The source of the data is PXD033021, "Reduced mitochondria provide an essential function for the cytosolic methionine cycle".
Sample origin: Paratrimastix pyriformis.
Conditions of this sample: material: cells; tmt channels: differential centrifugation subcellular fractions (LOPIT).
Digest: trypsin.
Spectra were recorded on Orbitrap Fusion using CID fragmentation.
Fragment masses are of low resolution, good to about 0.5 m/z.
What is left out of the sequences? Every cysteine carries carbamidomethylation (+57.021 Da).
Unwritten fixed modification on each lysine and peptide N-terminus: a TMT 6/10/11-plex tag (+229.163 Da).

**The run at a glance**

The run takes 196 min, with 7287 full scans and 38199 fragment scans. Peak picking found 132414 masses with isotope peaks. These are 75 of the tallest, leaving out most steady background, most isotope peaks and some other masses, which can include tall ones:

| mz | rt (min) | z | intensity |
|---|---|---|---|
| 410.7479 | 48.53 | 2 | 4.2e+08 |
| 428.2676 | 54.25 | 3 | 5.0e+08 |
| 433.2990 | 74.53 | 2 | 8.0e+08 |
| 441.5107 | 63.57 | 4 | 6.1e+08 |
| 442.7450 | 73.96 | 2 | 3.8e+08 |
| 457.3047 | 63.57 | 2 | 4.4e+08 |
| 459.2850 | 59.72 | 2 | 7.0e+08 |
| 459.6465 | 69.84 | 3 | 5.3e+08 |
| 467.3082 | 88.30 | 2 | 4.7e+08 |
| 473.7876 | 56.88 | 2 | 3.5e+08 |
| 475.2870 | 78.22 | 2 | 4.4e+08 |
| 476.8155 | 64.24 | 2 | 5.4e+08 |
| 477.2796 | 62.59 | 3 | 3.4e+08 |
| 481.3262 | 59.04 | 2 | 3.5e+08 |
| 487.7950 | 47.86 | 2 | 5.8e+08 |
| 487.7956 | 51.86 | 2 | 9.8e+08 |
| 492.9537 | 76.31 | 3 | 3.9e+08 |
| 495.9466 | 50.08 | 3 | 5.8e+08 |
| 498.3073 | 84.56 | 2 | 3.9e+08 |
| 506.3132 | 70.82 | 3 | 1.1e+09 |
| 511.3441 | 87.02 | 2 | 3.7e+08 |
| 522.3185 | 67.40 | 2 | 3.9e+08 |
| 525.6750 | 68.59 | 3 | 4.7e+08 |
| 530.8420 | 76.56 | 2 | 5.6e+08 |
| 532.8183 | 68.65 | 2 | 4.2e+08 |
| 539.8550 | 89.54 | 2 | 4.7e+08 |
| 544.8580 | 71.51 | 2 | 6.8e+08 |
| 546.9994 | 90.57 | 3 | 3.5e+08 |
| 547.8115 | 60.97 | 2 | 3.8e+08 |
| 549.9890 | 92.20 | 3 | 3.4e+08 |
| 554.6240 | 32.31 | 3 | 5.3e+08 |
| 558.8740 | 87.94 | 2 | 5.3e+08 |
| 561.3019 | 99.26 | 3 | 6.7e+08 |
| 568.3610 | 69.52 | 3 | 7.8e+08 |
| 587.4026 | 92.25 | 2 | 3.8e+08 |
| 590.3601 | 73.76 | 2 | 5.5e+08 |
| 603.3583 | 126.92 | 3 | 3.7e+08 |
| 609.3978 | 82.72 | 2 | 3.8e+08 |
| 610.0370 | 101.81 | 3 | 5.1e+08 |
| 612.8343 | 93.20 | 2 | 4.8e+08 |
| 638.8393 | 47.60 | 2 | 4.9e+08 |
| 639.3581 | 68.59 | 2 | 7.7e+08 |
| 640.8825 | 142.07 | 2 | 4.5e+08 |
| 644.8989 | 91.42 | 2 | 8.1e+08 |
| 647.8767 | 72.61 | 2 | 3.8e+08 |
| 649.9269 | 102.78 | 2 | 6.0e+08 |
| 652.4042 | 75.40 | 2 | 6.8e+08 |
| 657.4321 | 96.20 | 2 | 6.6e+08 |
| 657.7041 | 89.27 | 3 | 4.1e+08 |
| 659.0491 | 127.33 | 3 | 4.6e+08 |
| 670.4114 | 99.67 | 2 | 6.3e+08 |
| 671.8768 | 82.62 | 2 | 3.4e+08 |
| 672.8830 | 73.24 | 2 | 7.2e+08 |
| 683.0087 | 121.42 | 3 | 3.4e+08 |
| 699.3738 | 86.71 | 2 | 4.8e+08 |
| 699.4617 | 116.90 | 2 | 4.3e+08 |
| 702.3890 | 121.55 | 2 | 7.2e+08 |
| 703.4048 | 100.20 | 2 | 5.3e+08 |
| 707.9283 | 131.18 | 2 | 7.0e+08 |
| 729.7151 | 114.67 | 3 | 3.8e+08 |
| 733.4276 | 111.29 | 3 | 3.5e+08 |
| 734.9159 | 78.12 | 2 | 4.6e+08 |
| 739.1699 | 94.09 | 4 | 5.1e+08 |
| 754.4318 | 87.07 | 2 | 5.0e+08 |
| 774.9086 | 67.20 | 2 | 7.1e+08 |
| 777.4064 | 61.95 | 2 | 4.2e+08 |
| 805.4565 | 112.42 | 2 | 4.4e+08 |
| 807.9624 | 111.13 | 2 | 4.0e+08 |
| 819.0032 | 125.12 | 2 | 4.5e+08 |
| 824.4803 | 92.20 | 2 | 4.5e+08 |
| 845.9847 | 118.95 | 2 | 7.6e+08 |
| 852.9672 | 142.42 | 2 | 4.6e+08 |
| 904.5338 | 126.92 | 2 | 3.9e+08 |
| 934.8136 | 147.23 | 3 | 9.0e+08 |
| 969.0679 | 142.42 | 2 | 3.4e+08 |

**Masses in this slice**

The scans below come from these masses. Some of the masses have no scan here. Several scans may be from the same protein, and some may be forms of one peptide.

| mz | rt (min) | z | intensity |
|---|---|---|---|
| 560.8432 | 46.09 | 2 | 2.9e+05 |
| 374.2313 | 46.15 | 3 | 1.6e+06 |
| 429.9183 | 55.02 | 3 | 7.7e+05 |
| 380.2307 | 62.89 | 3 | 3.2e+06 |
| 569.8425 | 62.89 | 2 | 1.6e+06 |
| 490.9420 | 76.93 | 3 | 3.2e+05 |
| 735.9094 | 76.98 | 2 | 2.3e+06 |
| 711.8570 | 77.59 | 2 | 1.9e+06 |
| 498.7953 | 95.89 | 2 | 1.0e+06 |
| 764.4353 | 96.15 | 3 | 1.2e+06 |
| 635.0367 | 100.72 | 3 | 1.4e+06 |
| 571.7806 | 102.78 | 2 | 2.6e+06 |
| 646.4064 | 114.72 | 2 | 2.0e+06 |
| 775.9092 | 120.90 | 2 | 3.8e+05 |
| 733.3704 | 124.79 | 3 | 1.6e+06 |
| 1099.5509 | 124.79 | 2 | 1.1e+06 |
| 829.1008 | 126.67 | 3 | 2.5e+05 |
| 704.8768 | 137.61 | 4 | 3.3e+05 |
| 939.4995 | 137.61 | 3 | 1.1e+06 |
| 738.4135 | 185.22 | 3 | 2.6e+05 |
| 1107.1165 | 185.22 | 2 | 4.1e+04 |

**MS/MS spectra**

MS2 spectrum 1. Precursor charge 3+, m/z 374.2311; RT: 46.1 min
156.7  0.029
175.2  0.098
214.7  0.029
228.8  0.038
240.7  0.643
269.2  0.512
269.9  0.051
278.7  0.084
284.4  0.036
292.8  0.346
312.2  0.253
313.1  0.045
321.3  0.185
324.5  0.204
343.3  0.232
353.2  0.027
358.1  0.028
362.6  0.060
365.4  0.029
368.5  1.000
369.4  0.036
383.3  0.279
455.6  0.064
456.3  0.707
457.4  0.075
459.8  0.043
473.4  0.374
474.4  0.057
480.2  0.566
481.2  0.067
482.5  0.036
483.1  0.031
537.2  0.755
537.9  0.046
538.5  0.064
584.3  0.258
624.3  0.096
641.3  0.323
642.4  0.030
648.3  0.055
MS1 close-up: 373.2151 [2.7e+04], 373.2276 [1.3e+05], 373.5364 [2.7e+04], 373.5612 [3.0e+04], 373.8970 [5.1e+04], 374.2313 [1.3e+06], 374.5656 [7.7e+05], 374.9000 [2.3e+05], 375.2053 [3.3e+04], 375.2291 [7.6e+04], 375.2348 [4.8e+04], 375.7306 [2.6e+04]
Explained peaks: 175.2 is y1+, 312.2 is y2+, 383.3 is y3+, 480.2 is y4+, 240.7 is y4++, 537.2 is y5+, 269.2 is y5++, 343.3 is b1+, 456.3 is b2+, 584.3 is b3+, 641.3 is b4+, 321.3 is b4++, 368.5 is precursor-H2O+++, 457.4 is b2+ M+1, 481.2 is y4+ M+1, 642.4 is b4+ M+1
Best hit: LLQGPAHR (prob. 99%)
Protein: CCR4-NOT transcription complex subunit 1 (PAPYR_2662, A0ABQ8UNT2)

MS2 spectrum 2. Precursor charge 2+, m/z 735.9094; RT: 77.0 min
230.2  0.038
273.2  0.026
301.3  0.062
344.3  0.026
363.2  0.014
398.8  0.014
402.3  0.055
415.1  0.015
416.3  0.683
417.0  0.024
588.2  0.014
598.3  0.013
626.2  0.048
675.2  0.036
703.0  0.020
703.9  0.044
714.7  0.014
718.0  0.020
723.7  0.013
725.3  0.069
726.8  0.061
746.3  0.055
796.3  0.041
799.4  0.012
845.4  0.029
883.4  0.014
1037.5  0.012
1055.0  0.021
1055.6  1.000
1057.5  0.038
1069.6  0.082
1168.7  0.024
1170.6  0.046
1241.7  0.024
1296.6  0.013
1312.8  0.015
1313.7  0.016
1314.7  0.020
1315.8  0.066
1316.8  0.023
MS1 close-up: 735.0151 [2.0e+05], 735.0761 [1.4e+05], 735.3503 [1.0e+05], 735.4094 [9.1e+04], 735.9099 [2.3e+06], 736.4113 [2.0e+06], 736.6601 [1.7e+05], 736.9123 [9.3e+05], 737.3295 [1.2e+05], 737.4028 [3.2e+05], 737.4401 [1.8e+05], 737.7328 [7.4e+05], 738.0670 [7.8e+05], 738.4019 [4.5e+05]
Explained peaks: 402.3 is y4+, 675.2 is y7+, 746.3 is y8+, 845.4 is y9+, 1055.6 is y11+, 1170.6 is y12+, 301.3 is b1+, 416.3 is b2+, 626.2 is b4+, 725.3 is b5+, 796.3 is b6+, 1069.6 is b9+, 1168.7 is b10+, 1296.6 is b12+, 273.2 is a1+, 726.8 is precursor-H2O++
Best hit: ADPLVASGEVAGR (prob. 99%)
Protein: CCR4-NOT transcription complex subunit 1 (PAPYR_2662, A0ABQ8UNT2)

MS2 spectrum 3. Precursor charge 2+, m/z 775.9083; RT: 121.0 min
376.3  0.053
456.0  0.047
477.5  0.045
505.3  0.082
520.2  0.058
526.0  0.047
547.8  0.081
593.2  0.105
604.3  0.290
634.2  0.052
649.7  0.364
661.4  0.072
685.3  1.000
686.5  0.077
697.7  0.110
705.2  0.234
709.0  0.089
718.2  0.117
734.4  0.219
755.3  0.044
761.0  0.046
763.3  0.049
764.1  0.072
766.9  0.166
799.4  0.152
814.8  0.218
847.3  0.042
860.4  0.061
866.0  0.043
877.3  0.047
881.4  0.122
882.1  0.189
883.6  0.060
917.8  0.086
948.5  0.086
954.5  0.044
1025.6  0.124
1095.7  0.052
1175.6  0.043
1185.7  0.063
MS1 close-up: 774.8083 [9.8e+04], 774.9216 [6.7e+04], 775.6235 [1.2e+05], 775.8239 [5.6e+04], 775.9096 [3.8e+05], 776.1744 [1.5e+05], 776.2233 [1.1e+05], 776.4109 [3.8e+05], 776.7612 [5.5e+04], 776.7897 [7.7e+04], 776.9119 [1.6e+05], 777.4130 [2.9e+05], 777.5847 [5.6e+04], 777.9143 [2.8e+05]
Explained peaks: 685.3 is b4+, 883.6 is b6+, 954.5 is b7+, 1025.6 is b8+, 1185.7 is b9+, 766.9 is precursor-H2O++
Best hit: LVNEPTAACLAY (prob. 75%); else something else (prob. 25%)
Protein: Heat shock protein 70 (PAPYR_2959, A0ABQ8URM6), if the peptide is right

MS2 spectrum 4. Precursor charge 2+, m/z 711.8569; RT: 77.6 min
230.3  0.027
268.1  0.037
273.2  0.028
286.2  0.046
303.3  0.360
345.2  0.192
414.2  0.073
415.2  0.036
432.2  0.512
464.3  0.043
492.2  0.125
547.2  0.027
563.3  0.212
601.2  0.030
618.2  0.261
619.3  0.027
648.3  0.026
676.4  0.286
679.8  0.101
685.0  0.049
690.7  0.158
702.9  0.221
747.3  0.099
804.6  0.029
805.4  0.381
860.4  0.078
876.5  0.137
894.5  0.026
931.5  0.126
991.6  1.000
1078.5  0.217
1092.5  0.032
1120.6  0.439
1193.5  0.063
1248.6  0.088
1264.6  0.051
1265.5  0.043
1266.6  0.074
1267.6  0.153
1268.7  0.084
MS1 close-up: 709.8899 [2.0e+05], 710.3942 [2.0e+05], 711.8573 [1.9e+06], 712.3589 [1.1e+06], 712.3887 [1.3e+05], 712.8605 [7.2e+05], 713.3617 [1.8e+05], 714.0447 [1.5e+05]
Explained peaks: 303.3 is y2+, 432.2 is y3+, 547.2 is y4+, 618.2 is y5+, 747.3 is y6+, 860.4 is y7+, 931.5 is y8+, 1078.5 is y9+, 345.2 is b1+, 492.2 is b2+, 563.3 is b3+, 676.4 is b4+, 805.4 is b5+, 876.5 is b6+, 991.6 is b7+, 1120.6 is b8+, 1248.6 is b9+, 286.2 is y2-NH3+, 414.2 is y3-H2O+, 601.2 is y5-NH3+, 464.3 is a2+, 648.3 is a4+, 1092.5 is a8+, 702.9 is precursor-H2O++, 619.3 is y5+ M+1
Best hit: DFALEADEQR (prob. 99%)
Protein: CCR4-NOT transcription complex subunit 1 (PAPYR_2662, A0ABQ8UNT2)

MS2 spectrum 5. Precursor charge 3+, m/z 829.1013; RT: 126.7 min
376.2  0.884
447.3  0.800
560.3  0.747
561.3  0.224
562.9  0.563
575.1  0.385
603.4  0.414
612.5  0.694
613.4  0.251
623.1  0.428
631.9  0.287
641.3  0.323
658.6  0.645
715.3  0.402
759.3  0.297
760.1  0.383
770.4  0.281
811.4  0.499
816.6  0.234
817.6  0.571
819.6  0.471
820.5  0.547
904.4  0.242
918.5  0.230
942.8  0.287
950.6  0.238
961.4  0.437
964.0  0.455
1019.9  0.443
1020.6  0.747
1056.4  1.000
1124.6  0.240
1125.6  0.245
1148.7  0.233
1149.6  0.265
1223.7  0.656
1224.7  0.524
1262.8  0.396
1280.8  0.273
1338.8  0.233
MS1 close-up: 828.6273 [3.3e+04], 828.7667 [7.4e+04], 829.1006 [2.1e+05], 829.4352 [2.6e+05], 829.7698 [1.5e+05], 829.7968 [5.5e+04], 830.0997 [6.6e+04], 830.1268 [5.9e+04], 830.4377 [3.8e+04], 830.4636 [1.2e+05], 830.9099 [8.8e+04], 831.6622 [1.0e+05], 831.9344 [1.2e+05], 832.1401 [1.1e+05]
Explained peaks: 376.2 is y1+, 447.3 is y2+, 560.3 is y3+, 819.6 is y5+, 950.6 is y6+, 1148.7 is y8+, 575.1 is y8++, 603.4 is y9++, 1262.8 is y10+, 904.4 is b6+, 961.4 is b7+, 1124.6 is b8+, 1223.7 is b9+, 612.5 is b9++, 1280.8 is b10+, 641.3 is b10++, 1019.9 is b17++, 631.9 is y10++ or b10-H2O++, 759.3 is b13-H2O++ or b4-NH3+, 561.3 is y3+ M+1, 1224.7 is b9+ M+1
Best hit: ICCLGAGYVGGPTMCVIAK (prob. 99%)
Protein: UDP-glucose 6-dehydrogenase (PAPYR_8989, A0ABQ8U9G9)

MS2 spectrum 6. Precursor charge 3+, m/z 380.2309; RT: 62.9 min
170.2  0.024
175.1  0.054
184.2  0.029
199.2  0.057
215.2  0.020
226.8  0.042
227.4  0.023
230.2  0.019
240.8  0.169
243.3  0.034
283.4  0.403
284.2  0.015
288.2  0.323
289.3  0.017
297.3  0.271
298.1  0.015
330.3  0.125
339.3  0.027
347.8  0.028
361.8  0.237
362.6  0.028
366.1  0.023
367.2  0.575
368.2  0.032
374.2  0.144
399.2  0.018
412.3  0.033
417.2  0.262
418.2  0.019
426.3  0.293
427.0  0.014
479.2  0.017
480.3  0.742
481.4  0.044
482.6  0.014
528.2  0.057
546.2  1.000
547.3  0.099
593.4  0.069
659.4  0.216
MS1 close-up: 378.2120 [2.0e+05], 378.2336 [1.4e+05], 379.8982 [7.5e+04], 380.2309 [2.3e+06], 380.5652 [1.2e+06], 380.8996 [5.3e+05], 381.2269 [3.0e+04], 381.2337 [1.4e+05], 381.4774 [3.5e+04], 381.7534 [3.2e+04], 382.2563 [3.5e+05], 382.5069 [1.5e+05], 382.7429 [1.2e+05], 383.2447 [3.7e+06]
Explained peaks: 175.1 is y1+, 288.2 is y2+, 417.2 is y3+, 546.2 is y4+, 659.4 is y5+, 330.3 is y5++, 367.2 is b1+, 184.2 is b1++, 480.3 is b2+, 240.8 is b2++, 593.4 is b3+, 297.3 is b3++, 361.8 is b4++, 426.3 is b5++, 339.3 is a1+, 374.2 is precursor-H2O+++, 368.2 is b1+ M+1, 418.2 is y3+ M+1, 481.4 is b2+ M+1, 547.3 is y4+ M+1
Best hit: HLLEEIR (prob. 99%)
Protein: Heat shock protein 70 (PAPYR_2959, A0ABQ8URM6)

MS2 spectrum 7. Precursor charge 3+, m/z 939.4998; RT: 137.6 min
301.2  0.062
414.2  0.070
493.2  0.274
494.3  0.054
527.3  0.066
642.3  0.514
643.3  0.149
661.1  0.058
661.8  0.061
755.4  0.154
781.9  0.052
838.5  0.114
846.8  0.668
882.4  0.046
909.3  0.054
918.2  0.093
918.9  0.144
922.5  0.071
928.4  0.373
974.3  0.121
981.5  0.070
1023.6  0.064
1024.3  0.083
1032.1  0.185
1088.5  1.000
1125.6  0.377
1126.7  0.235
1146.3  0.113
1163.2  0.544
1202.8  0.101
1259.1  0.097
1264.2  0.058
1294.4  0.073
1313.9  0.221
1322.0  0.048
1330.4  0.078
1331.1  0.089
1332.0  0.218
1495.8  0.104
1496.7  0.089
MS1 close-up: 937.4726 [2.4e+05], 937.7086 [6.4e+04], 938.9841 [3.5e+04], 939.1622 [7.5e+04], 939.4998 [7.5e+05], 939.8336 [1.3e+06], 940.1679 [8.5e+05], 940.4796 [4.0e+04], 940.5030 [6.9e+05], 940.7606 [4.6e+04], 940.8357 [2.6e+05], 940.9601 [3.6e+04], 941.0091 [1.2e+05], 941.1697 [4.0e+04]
Explained peaks: 493.2 is y4+, 1125.6 is y10+, 1495.8 is y14+, 918.9 is y17++, 1088.5 is y20++, 1259.1 is y23++, 301.2 is b1+, 414.2 is b2+, 527.3 is b3+, 642.3 is b4+, 755.4 is b5+, 981.5 is b7+, 846.8 is b14++, 974.3 is b17++, 1023.6 is b18++, 494.3 is y4+ M+1, 643.3 is b4+ M+1, 1126.7 is y10+ M+1, 1496.7 is y14+ M+1
Best hit: ALLDLPEAIRPSADALAVYDSCAR (prob. 99%)
Protein: CCR4-NOT transcription complex subunit 1 (PAPYR_2662, A0ABQ8UNT2)

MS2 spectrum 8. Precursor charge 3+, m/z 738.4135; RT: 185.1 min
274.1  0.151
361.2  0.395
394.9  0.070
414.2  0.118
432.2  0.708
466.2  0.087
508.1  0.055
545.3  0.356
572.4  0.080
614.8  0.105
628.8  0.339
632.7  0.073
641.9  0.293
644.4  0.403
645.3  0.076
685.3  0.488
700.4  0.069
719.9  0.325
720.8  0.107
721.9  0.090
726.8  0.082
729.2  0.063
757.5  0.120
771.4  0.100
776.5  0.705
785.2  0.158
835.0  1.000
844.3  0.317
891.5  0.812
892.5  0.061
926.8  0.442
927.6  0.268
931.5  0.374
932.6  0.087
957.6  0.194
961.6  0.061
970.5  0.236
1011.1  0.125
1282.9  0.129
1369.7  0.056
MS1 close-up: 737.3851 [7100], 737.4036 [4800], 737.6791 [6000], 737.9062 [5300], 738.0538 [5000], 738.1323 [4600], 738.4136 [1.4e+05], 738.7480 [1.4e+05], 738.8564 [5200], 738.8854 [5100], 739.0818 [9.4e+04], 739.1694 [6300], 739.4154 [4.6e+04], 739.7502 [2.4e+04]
Explained peaks: 274.1 is y2+, 432.2 is y4+, 545.3 is y5+, 644.4 is y6+, 757.5 is y7+, 844.3 is y8+, 957.6 is y9+, 1282.9 is y12+, 641.9 is y12++, 700.4 is b4+, 771.4 is b5+, 931.5 is b6+, 466.2 is b6++, 572.4 is b8++, 628.8 is b9++, 1369.7 is b10+, 685.3 is b10++, 729.2 is b11++, 785.2 is b12++, 835.0 is b13++, 891.5 is b14++, 970.5 is b16++, 414.2 is y4-H2O+, 632.7 is y12-H2O++, 719.9 is b11-H2O++, 776.5 is b12-H2O++, 961.6 is b16-H2O++, 1011.1 is b17-H2O++, 361.2 is y3+ or b1+, 926.8 is y17++ or b15++, 645.3 is y6+ M+1, 932.6 is b6+ M+1
Best hit: MPLEACPDLLSLVLASVR (prob. 99%)
Protein: CCR4-NOT transcription complex subunit 1 (PAPYR_2662, A0ABQ8UNT2)

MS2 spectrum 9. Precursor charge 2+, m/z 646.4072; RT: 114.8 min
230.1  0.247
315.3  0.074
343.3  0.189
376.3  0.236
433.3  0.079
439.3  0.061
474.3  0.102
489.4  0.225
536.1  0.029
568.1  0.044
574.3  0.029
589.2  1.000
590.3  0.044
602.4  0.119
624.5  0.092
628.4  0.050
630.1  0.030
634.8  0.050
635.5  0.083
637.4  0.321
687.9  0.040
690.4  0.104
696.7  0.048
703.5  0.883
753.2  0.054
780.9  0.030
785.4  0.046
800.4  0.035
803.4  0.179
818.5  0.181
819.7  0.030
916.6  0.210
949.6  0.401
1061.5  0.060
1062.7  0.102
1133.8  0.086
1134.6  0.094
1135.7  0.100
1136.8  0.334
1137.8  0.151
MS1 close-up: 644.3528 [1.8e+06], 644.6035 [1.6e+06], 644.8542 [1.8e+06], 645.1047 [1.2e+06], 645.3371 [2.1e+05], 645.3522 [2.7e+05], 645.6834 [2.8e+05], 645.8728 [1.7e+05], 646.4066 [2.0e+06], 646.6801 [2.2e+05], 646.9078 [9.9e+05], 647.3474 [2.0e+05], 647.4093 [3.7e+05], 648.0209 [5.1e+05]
Explained peaks: 376.3 is y1+, 489.4 is y2+, 602.4 is y3+, 703.5 is y4+, 818.5 is y5+, 949.6 is y6+, 343.3 is b1+, 474.3 is b2+, 589.2 is b3+, 690.4 is b4+, 803.4 is b5+, 916.6 is b6+, 800.4 is y5-H2O+, 785.4 is b5-H2O+, 315.3 is a1+, 637.4 is precursor-H2O++, 590.3 is b3+ M+1, 819.7 is y5+ M+1
Best hit: IMDTLLK (prob. 99%)
Protein: CCR4-NOT transcription complex subunit 1 (PAPYR_2662, A0ABQ8UNT2)

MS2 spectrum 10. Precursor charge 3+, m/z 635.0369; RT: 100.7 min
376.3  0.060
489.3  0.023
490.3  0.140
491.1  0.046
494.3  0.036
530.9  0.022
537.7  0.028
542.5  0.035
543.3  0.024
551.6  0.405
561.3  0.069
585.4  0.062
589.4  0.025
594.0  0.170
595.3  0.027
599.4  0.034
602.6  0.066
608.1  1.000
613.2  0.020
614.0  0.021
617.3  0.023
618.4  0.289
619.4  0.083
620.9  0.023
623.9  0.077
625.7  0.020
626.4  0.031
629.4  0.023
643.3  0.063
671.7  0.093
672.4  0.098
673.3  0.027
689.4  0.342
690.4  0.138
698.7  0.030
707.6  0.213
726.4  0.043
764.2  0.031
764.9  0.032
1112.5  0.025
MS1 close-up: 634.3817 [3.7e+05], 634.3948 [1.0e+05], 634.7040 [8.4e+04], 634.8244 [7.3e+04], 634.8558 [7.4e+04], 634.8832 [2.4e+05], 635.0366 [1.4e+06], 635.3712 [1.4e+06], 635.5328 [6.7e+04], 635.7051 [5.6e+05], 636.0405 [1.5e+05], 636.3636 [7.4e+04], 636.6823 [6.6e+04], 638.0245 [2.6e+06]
Explained peaks: 376.3 is y1+, 490.3 is y2+, 561.3 is y3+, 618.4 is y4+, 689.4 is y5+, 589.4 is y9++, 726.4 is b4+, 494.3 is b6++, 551.6 is b7++, 608.1 is b8++, 643.3 is b9++, 671.7 is b10++, 707.6 is b11++, 595.3 is b3-H2O+, 491.1 is y2+ M+1, 619.4 is y4+ M+1, 690.4 is y5+ M+1
Best hit: VHFIFNNIAGANK (prob. 99%)
Protein: CCR4-NOT transcription complex subunit 1 (PAPYR_2662, A0ABQ8UNT2)

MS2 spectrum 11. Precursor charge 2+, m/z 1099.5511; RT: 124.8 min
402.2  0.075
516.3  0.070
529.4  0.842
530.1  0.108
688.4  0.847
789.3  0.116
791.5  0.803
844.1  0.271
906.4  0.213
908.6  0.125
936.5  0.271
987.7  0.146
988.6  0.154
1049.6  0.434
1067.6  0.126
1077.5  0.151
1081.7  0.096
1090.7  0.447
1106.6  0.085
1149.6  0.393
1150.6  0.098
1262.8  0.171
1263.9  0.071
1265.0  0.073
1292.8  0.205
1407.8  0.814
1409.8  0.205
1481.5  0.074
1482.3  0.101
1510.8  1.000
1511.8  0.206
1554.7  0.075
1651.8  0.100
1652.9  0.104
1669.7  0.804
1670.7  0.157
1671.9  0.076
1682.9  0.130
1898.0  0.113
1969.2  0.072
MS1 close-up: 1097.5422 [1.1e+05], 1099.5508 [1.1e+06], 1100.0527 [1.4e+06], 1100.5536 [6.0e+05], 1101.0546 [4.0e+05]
Explained peaks: 529.4 is y5+, 791.5 is y7+, 906.4 is y8+, 1149.6 is y11+, 1262.8 is y12+, 1409.8 is y13+, 1510.8 is y14+, 1682.9 is y16+, 1898.0 is y18+, 402.2 is b2+, 516.3 is b3+, 688.4 is b5+, 789.3 is b6+, 936.5 is b7+, 1049.6 is b8+, 1106.6 is b9+, 1292.8 is b11+, 1407.8 is b12+, 1554.7 is b13+, 1669.7 is b14+, 1651.8 is b14-H2O+, 908.6 is a7+, 1090.7 is precursor-H2O++, 1150.6 is y11+ M+1, 1263.9 is y12+ M+1, 1511.8 is y14+ M+1, 1652.9 is b14-H2O+ M+1, 1670.7 is b14+ M+1
Best hit: ATNGDTFLGGEDFDAALVR (prob. 99%)
Protein: Heat shock protein 70 (PAPYR_2959, A0ABQ8URM6)

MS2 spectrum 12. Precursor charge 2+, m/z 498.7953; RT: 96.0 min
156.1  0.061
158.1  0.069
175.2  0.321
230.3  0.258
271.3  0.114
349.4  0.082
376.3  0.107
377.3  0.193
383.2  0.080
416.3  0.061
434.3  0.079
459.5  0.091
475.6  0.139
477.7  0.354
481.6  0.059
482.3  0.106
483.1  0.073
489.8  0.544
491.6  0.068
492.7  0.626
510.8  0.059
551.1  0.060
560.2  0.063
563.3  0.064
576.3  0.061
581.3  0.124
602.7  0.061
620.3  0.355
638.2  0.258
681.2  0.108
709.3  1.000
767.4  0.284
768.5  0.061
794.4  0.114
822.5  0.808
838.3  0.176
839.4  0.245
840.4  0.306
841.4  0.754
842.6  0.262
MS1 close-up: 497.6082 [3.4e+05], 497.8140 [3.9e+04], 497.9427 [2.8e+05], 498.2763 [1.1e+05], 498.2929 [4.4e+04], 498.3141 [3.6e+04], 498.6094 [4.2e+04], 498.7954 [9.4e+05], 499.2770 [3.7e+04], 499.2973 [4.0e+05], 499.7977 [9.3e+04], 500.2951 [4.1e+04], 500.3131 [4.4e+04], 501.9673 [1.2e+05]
Explained peaks: 175.2 is y1+, 620.3 is y6+, 377.3 is b1+, 434.3 is b2+, 581.3 is b3+, 638.2 is b4+, 709.3 is b5+, 822.5 is b6+, 158.1 is y1-NH3+, 794.4 is a6+, 489.8 is precursor-H2O++
Best hit: FGFGALR (prob. 99%)
Protein: CCR4-NOT transcription complex subunit 1 (PAPYR_2662, A0ABQ8UNT2)

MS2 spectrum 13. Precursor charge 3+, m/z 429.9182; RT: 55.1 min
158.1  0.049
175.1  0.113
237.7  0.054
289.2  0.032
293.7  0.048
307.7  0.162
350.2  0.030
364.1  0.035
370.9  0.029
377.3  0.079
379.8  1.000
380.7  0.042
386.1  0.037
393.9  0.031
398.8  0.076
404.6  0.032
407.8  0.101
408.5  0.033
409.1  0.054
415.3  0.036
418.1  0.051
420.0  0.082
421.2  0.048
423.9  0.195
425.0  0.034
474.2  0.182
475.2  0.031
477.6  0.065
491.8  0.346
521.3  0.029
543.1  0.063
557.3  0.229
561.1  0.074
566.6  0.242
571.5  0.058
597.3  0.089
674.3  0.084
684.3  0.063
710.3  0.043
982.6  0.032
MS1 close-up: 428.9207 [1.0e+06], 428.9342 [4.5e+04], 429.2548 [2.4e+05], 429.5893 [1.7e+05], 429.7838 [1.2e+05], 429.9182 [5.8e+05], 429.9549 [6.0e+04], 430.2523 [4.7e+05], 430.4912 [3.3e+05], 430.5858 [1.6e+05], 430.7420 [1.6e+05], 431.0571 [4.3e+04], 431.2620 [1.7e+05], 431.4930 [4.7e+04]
Explained peaks: 175.1 is y1+, 474.2 is y4+, 237.7 is y4++, 561.1 is y5+, 674.3 is y6+, 307.7 is b3++, 407.8 is b5++, 982.6 is b7+, 491.8 is b7++, 557.3 is b8++, 158.1 is y1-NH3+, 597.3 is b3-NH3+, 398.8 is b5-H2O++, 423.9 is precursor-H2O+++, 475.2 is y4+ M+1
Best hit: RVELSPAMR (prob. 99%)
Protein: CCR4-NOT transcription complex subunit 1 (PAPYR_2662, A0ABQ8UNT2)

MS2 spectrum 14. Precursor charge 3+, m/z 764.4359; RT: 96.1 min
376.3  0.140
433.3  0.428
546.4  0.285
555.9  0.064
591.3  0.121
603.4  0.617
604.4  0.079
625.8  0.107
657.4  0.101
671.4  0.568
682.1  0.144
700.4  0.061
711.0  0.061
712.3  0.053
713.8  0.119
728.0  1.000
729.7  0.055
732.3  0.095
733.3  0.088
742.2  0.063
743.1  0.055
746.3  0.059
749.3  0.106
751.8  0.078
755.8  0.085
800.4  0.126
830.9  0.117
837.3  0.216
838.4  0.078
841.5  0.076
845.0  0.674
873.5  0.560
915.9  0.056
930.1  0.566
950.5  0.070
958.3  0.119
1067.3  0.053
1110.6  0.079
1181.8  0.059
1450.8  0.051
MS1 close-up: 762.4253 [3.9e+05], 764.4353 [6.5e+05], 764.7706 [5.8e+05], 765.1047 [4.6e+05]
Explained peaks: 376.3 is y1+, 433.3 is y2+, 546.4 is y3+, 603.4 is y4+, 837.3 is y6+, 1450.8 is y12+, 841.5 is b5+, 671.4 is b10++, 728.0 is b11++, 845.0 is b13++, 873.5 is b14++, 930.1 is b15++, 958.3 is b16++, 591.3 is y9++ or b9++, 604.4 is y4+ M+1, 838.4 is y6+ M+1
Best hit: RLVNEPTAACLAYGIGK (prob. 99%)
Protein: Heat shock protein 70 (PAPYR_2959, A0ABQ8URM6)

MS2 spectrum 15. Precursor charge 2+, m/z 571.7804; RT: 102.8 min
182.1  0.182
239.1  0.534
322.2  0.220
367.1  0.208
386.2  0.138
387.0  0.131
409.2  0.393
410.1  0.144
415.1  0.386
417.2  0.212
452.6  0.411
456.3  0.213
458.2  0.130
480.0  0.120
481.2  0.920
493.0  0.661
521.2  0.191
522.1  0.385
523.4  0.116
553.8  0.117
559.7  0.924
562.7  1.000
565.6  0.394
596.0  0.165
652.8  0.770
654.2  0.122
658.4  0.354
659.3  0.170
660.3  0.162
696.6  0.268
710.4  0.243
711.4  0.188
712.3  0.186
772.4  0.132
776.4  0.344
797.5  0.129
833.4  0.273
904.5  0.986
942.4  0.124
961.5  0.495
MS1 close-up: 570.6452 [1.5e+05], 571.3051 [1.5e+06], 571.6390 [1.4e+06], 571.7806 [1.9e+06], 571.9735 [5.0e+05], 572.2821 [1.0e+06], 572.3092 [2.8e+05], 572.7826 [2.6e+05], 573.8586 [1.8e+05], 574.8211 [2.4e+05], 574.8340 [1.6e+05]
Explained peaks: 182.1 is y1+, 239.1 is y2+, 367.1 is y4+, 776.4 is b4+, 833.4 is b5+, 904.5 is b6+, 961.5 is b7+, 562.7 is precursor-H2O++
Best hit: ICCLGAGY (prob. 99%)
Protein: UDP-glucose 6-dehydrogenase (PAPYR_8989, A0ABQ8U9G9)

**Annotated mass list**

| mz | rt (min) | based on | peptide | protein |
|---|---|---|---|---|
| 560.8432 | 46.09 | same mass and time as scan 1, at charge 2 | LLQGPAHR | CCR4-NOT transcription complex subunit 1 (A0ABQ8UNT2) |
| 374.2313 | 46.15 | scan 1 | LLQGPAHR | CCR4-NOT transcription complex subunit 1 (A0ABQ8UNT2) |
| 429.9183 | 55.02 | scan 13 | RVELSPAMR | CCR4-NOT transcription complex subunit 1 (A0ABQ8UNT2) |
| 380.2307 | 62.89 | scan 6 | HLLEEIR | Heat shock protein 70 (A0ABQ8URM6) |
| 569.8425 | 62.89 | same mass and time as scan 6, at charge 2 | HLLEEIR | Heat shock protein 70 (A0ABQ8URM6) |
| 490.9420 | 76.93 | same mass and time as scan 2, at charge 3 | ADPLVASGEVAGR | CCR4-NOT transcription complex subunit 1 (A0ABQ8UNT2) |
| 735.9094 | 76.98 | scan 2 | ADPLVASGEVAGR | CCR4-NOT transcription complex subunit 1 (A0ABQ8UNT2) |
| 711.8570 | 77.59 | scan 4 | DFALEADEQR | CCR4-NOT transcription complex subunit 1 (A0ABQ8UNT2) |
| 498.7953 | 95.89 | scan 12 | FGFGALR | CCR4-NOT transcription complex subunit 1 (A0ABQ8UNT2) |
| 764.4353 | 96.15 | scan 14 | RLVNEPTAACLAYGIGK | Heat shock protein 70 (A0ABQ8URM6) |
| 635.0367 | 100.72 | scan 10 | VHFIFNNIAGANK | CCR4-NOT transcription complex subunit 1 (A0ABQ8UNT2) |
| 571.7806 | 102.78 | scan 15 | ICCLGAGY | UDP-glucose 6-dehydrogenase (A0ABQ8U9G9) |
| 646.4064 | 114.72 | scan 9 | IMDTLLK | CCR4-NOT transcription complex subunit 1 (A0ABQ8UNT2) |
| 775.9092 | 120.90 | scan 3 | LVNEPTAACLAY (uncertain) | Heat shock protein 70 (A0ABQ8URM6), if the peptide is right |
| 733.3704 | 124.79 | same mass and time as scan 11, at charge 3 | ATNGDTFLGGEDFDAALVR | Heat shock protein 70 (A0ABQ8URM6) |
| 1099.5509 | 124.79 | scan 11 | ATNGDTFLGGEDFDAALVR | Heat shock protein 70 (A0ABQ8URM6) |
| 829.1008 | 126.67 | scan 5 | ICCLGAGYVGGPTMCVIAK | UDP-glucose 6-dehydrogenase (A0ABQ8U9G9) |
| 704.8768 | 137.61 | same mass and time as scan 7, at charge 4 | ALLDLPEAIRPSADALAVYDSCAR | CCR4-NOT transcription complex subunit 1 (A0ABQ8UNT2) |
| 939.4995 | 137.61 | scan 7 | ALLDLPEAIRPSADALAVYDSCAR | CCR4-NOT transcription complex subunit 1 (A0ABQ8UNT2) |
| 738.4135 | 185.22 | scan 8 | MPLEACPDLLSLVLASVR | CCR4-NOT transcription complex subunit 1 (A0ABQ8UNT2) |
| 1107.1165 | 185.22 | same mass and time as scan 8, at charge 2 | MPLEACPDLLSLVLASVR | CCR4-NOT transcription complex subunit 1 (A0ABQ8UNT2) |

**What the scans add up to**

- Scans 1, 2, 4, 7, 8, 9, 10, 12 and 13: 9 peptides of CCR4-NOT transcription complex subunit 1 (PAPYR_2662, A0ABQ8UNT2). These scans cover residues 615-632, 969-975, 1229-1241, 1531-1540, 1579-1591, 1667-1690, 1827-1834, 2026-2032 and 2293-2301 of its 2720 residues.
- Scans 5 and 15: 2 peptides of UDP-glucose 6-dehydrogenase (PAPYR_8989, A0ABQ8U9G9). These scans cover residues 10-28 of its 480 residues.
- Scans 6, 11 and 14: 3 peptides of Heat shock protein 70 (PAPYR_2959, A0ABQ8URM6). These scans cover residues 204-220 and 234-259 of its 1073 residues. Scan 3 may belong here too.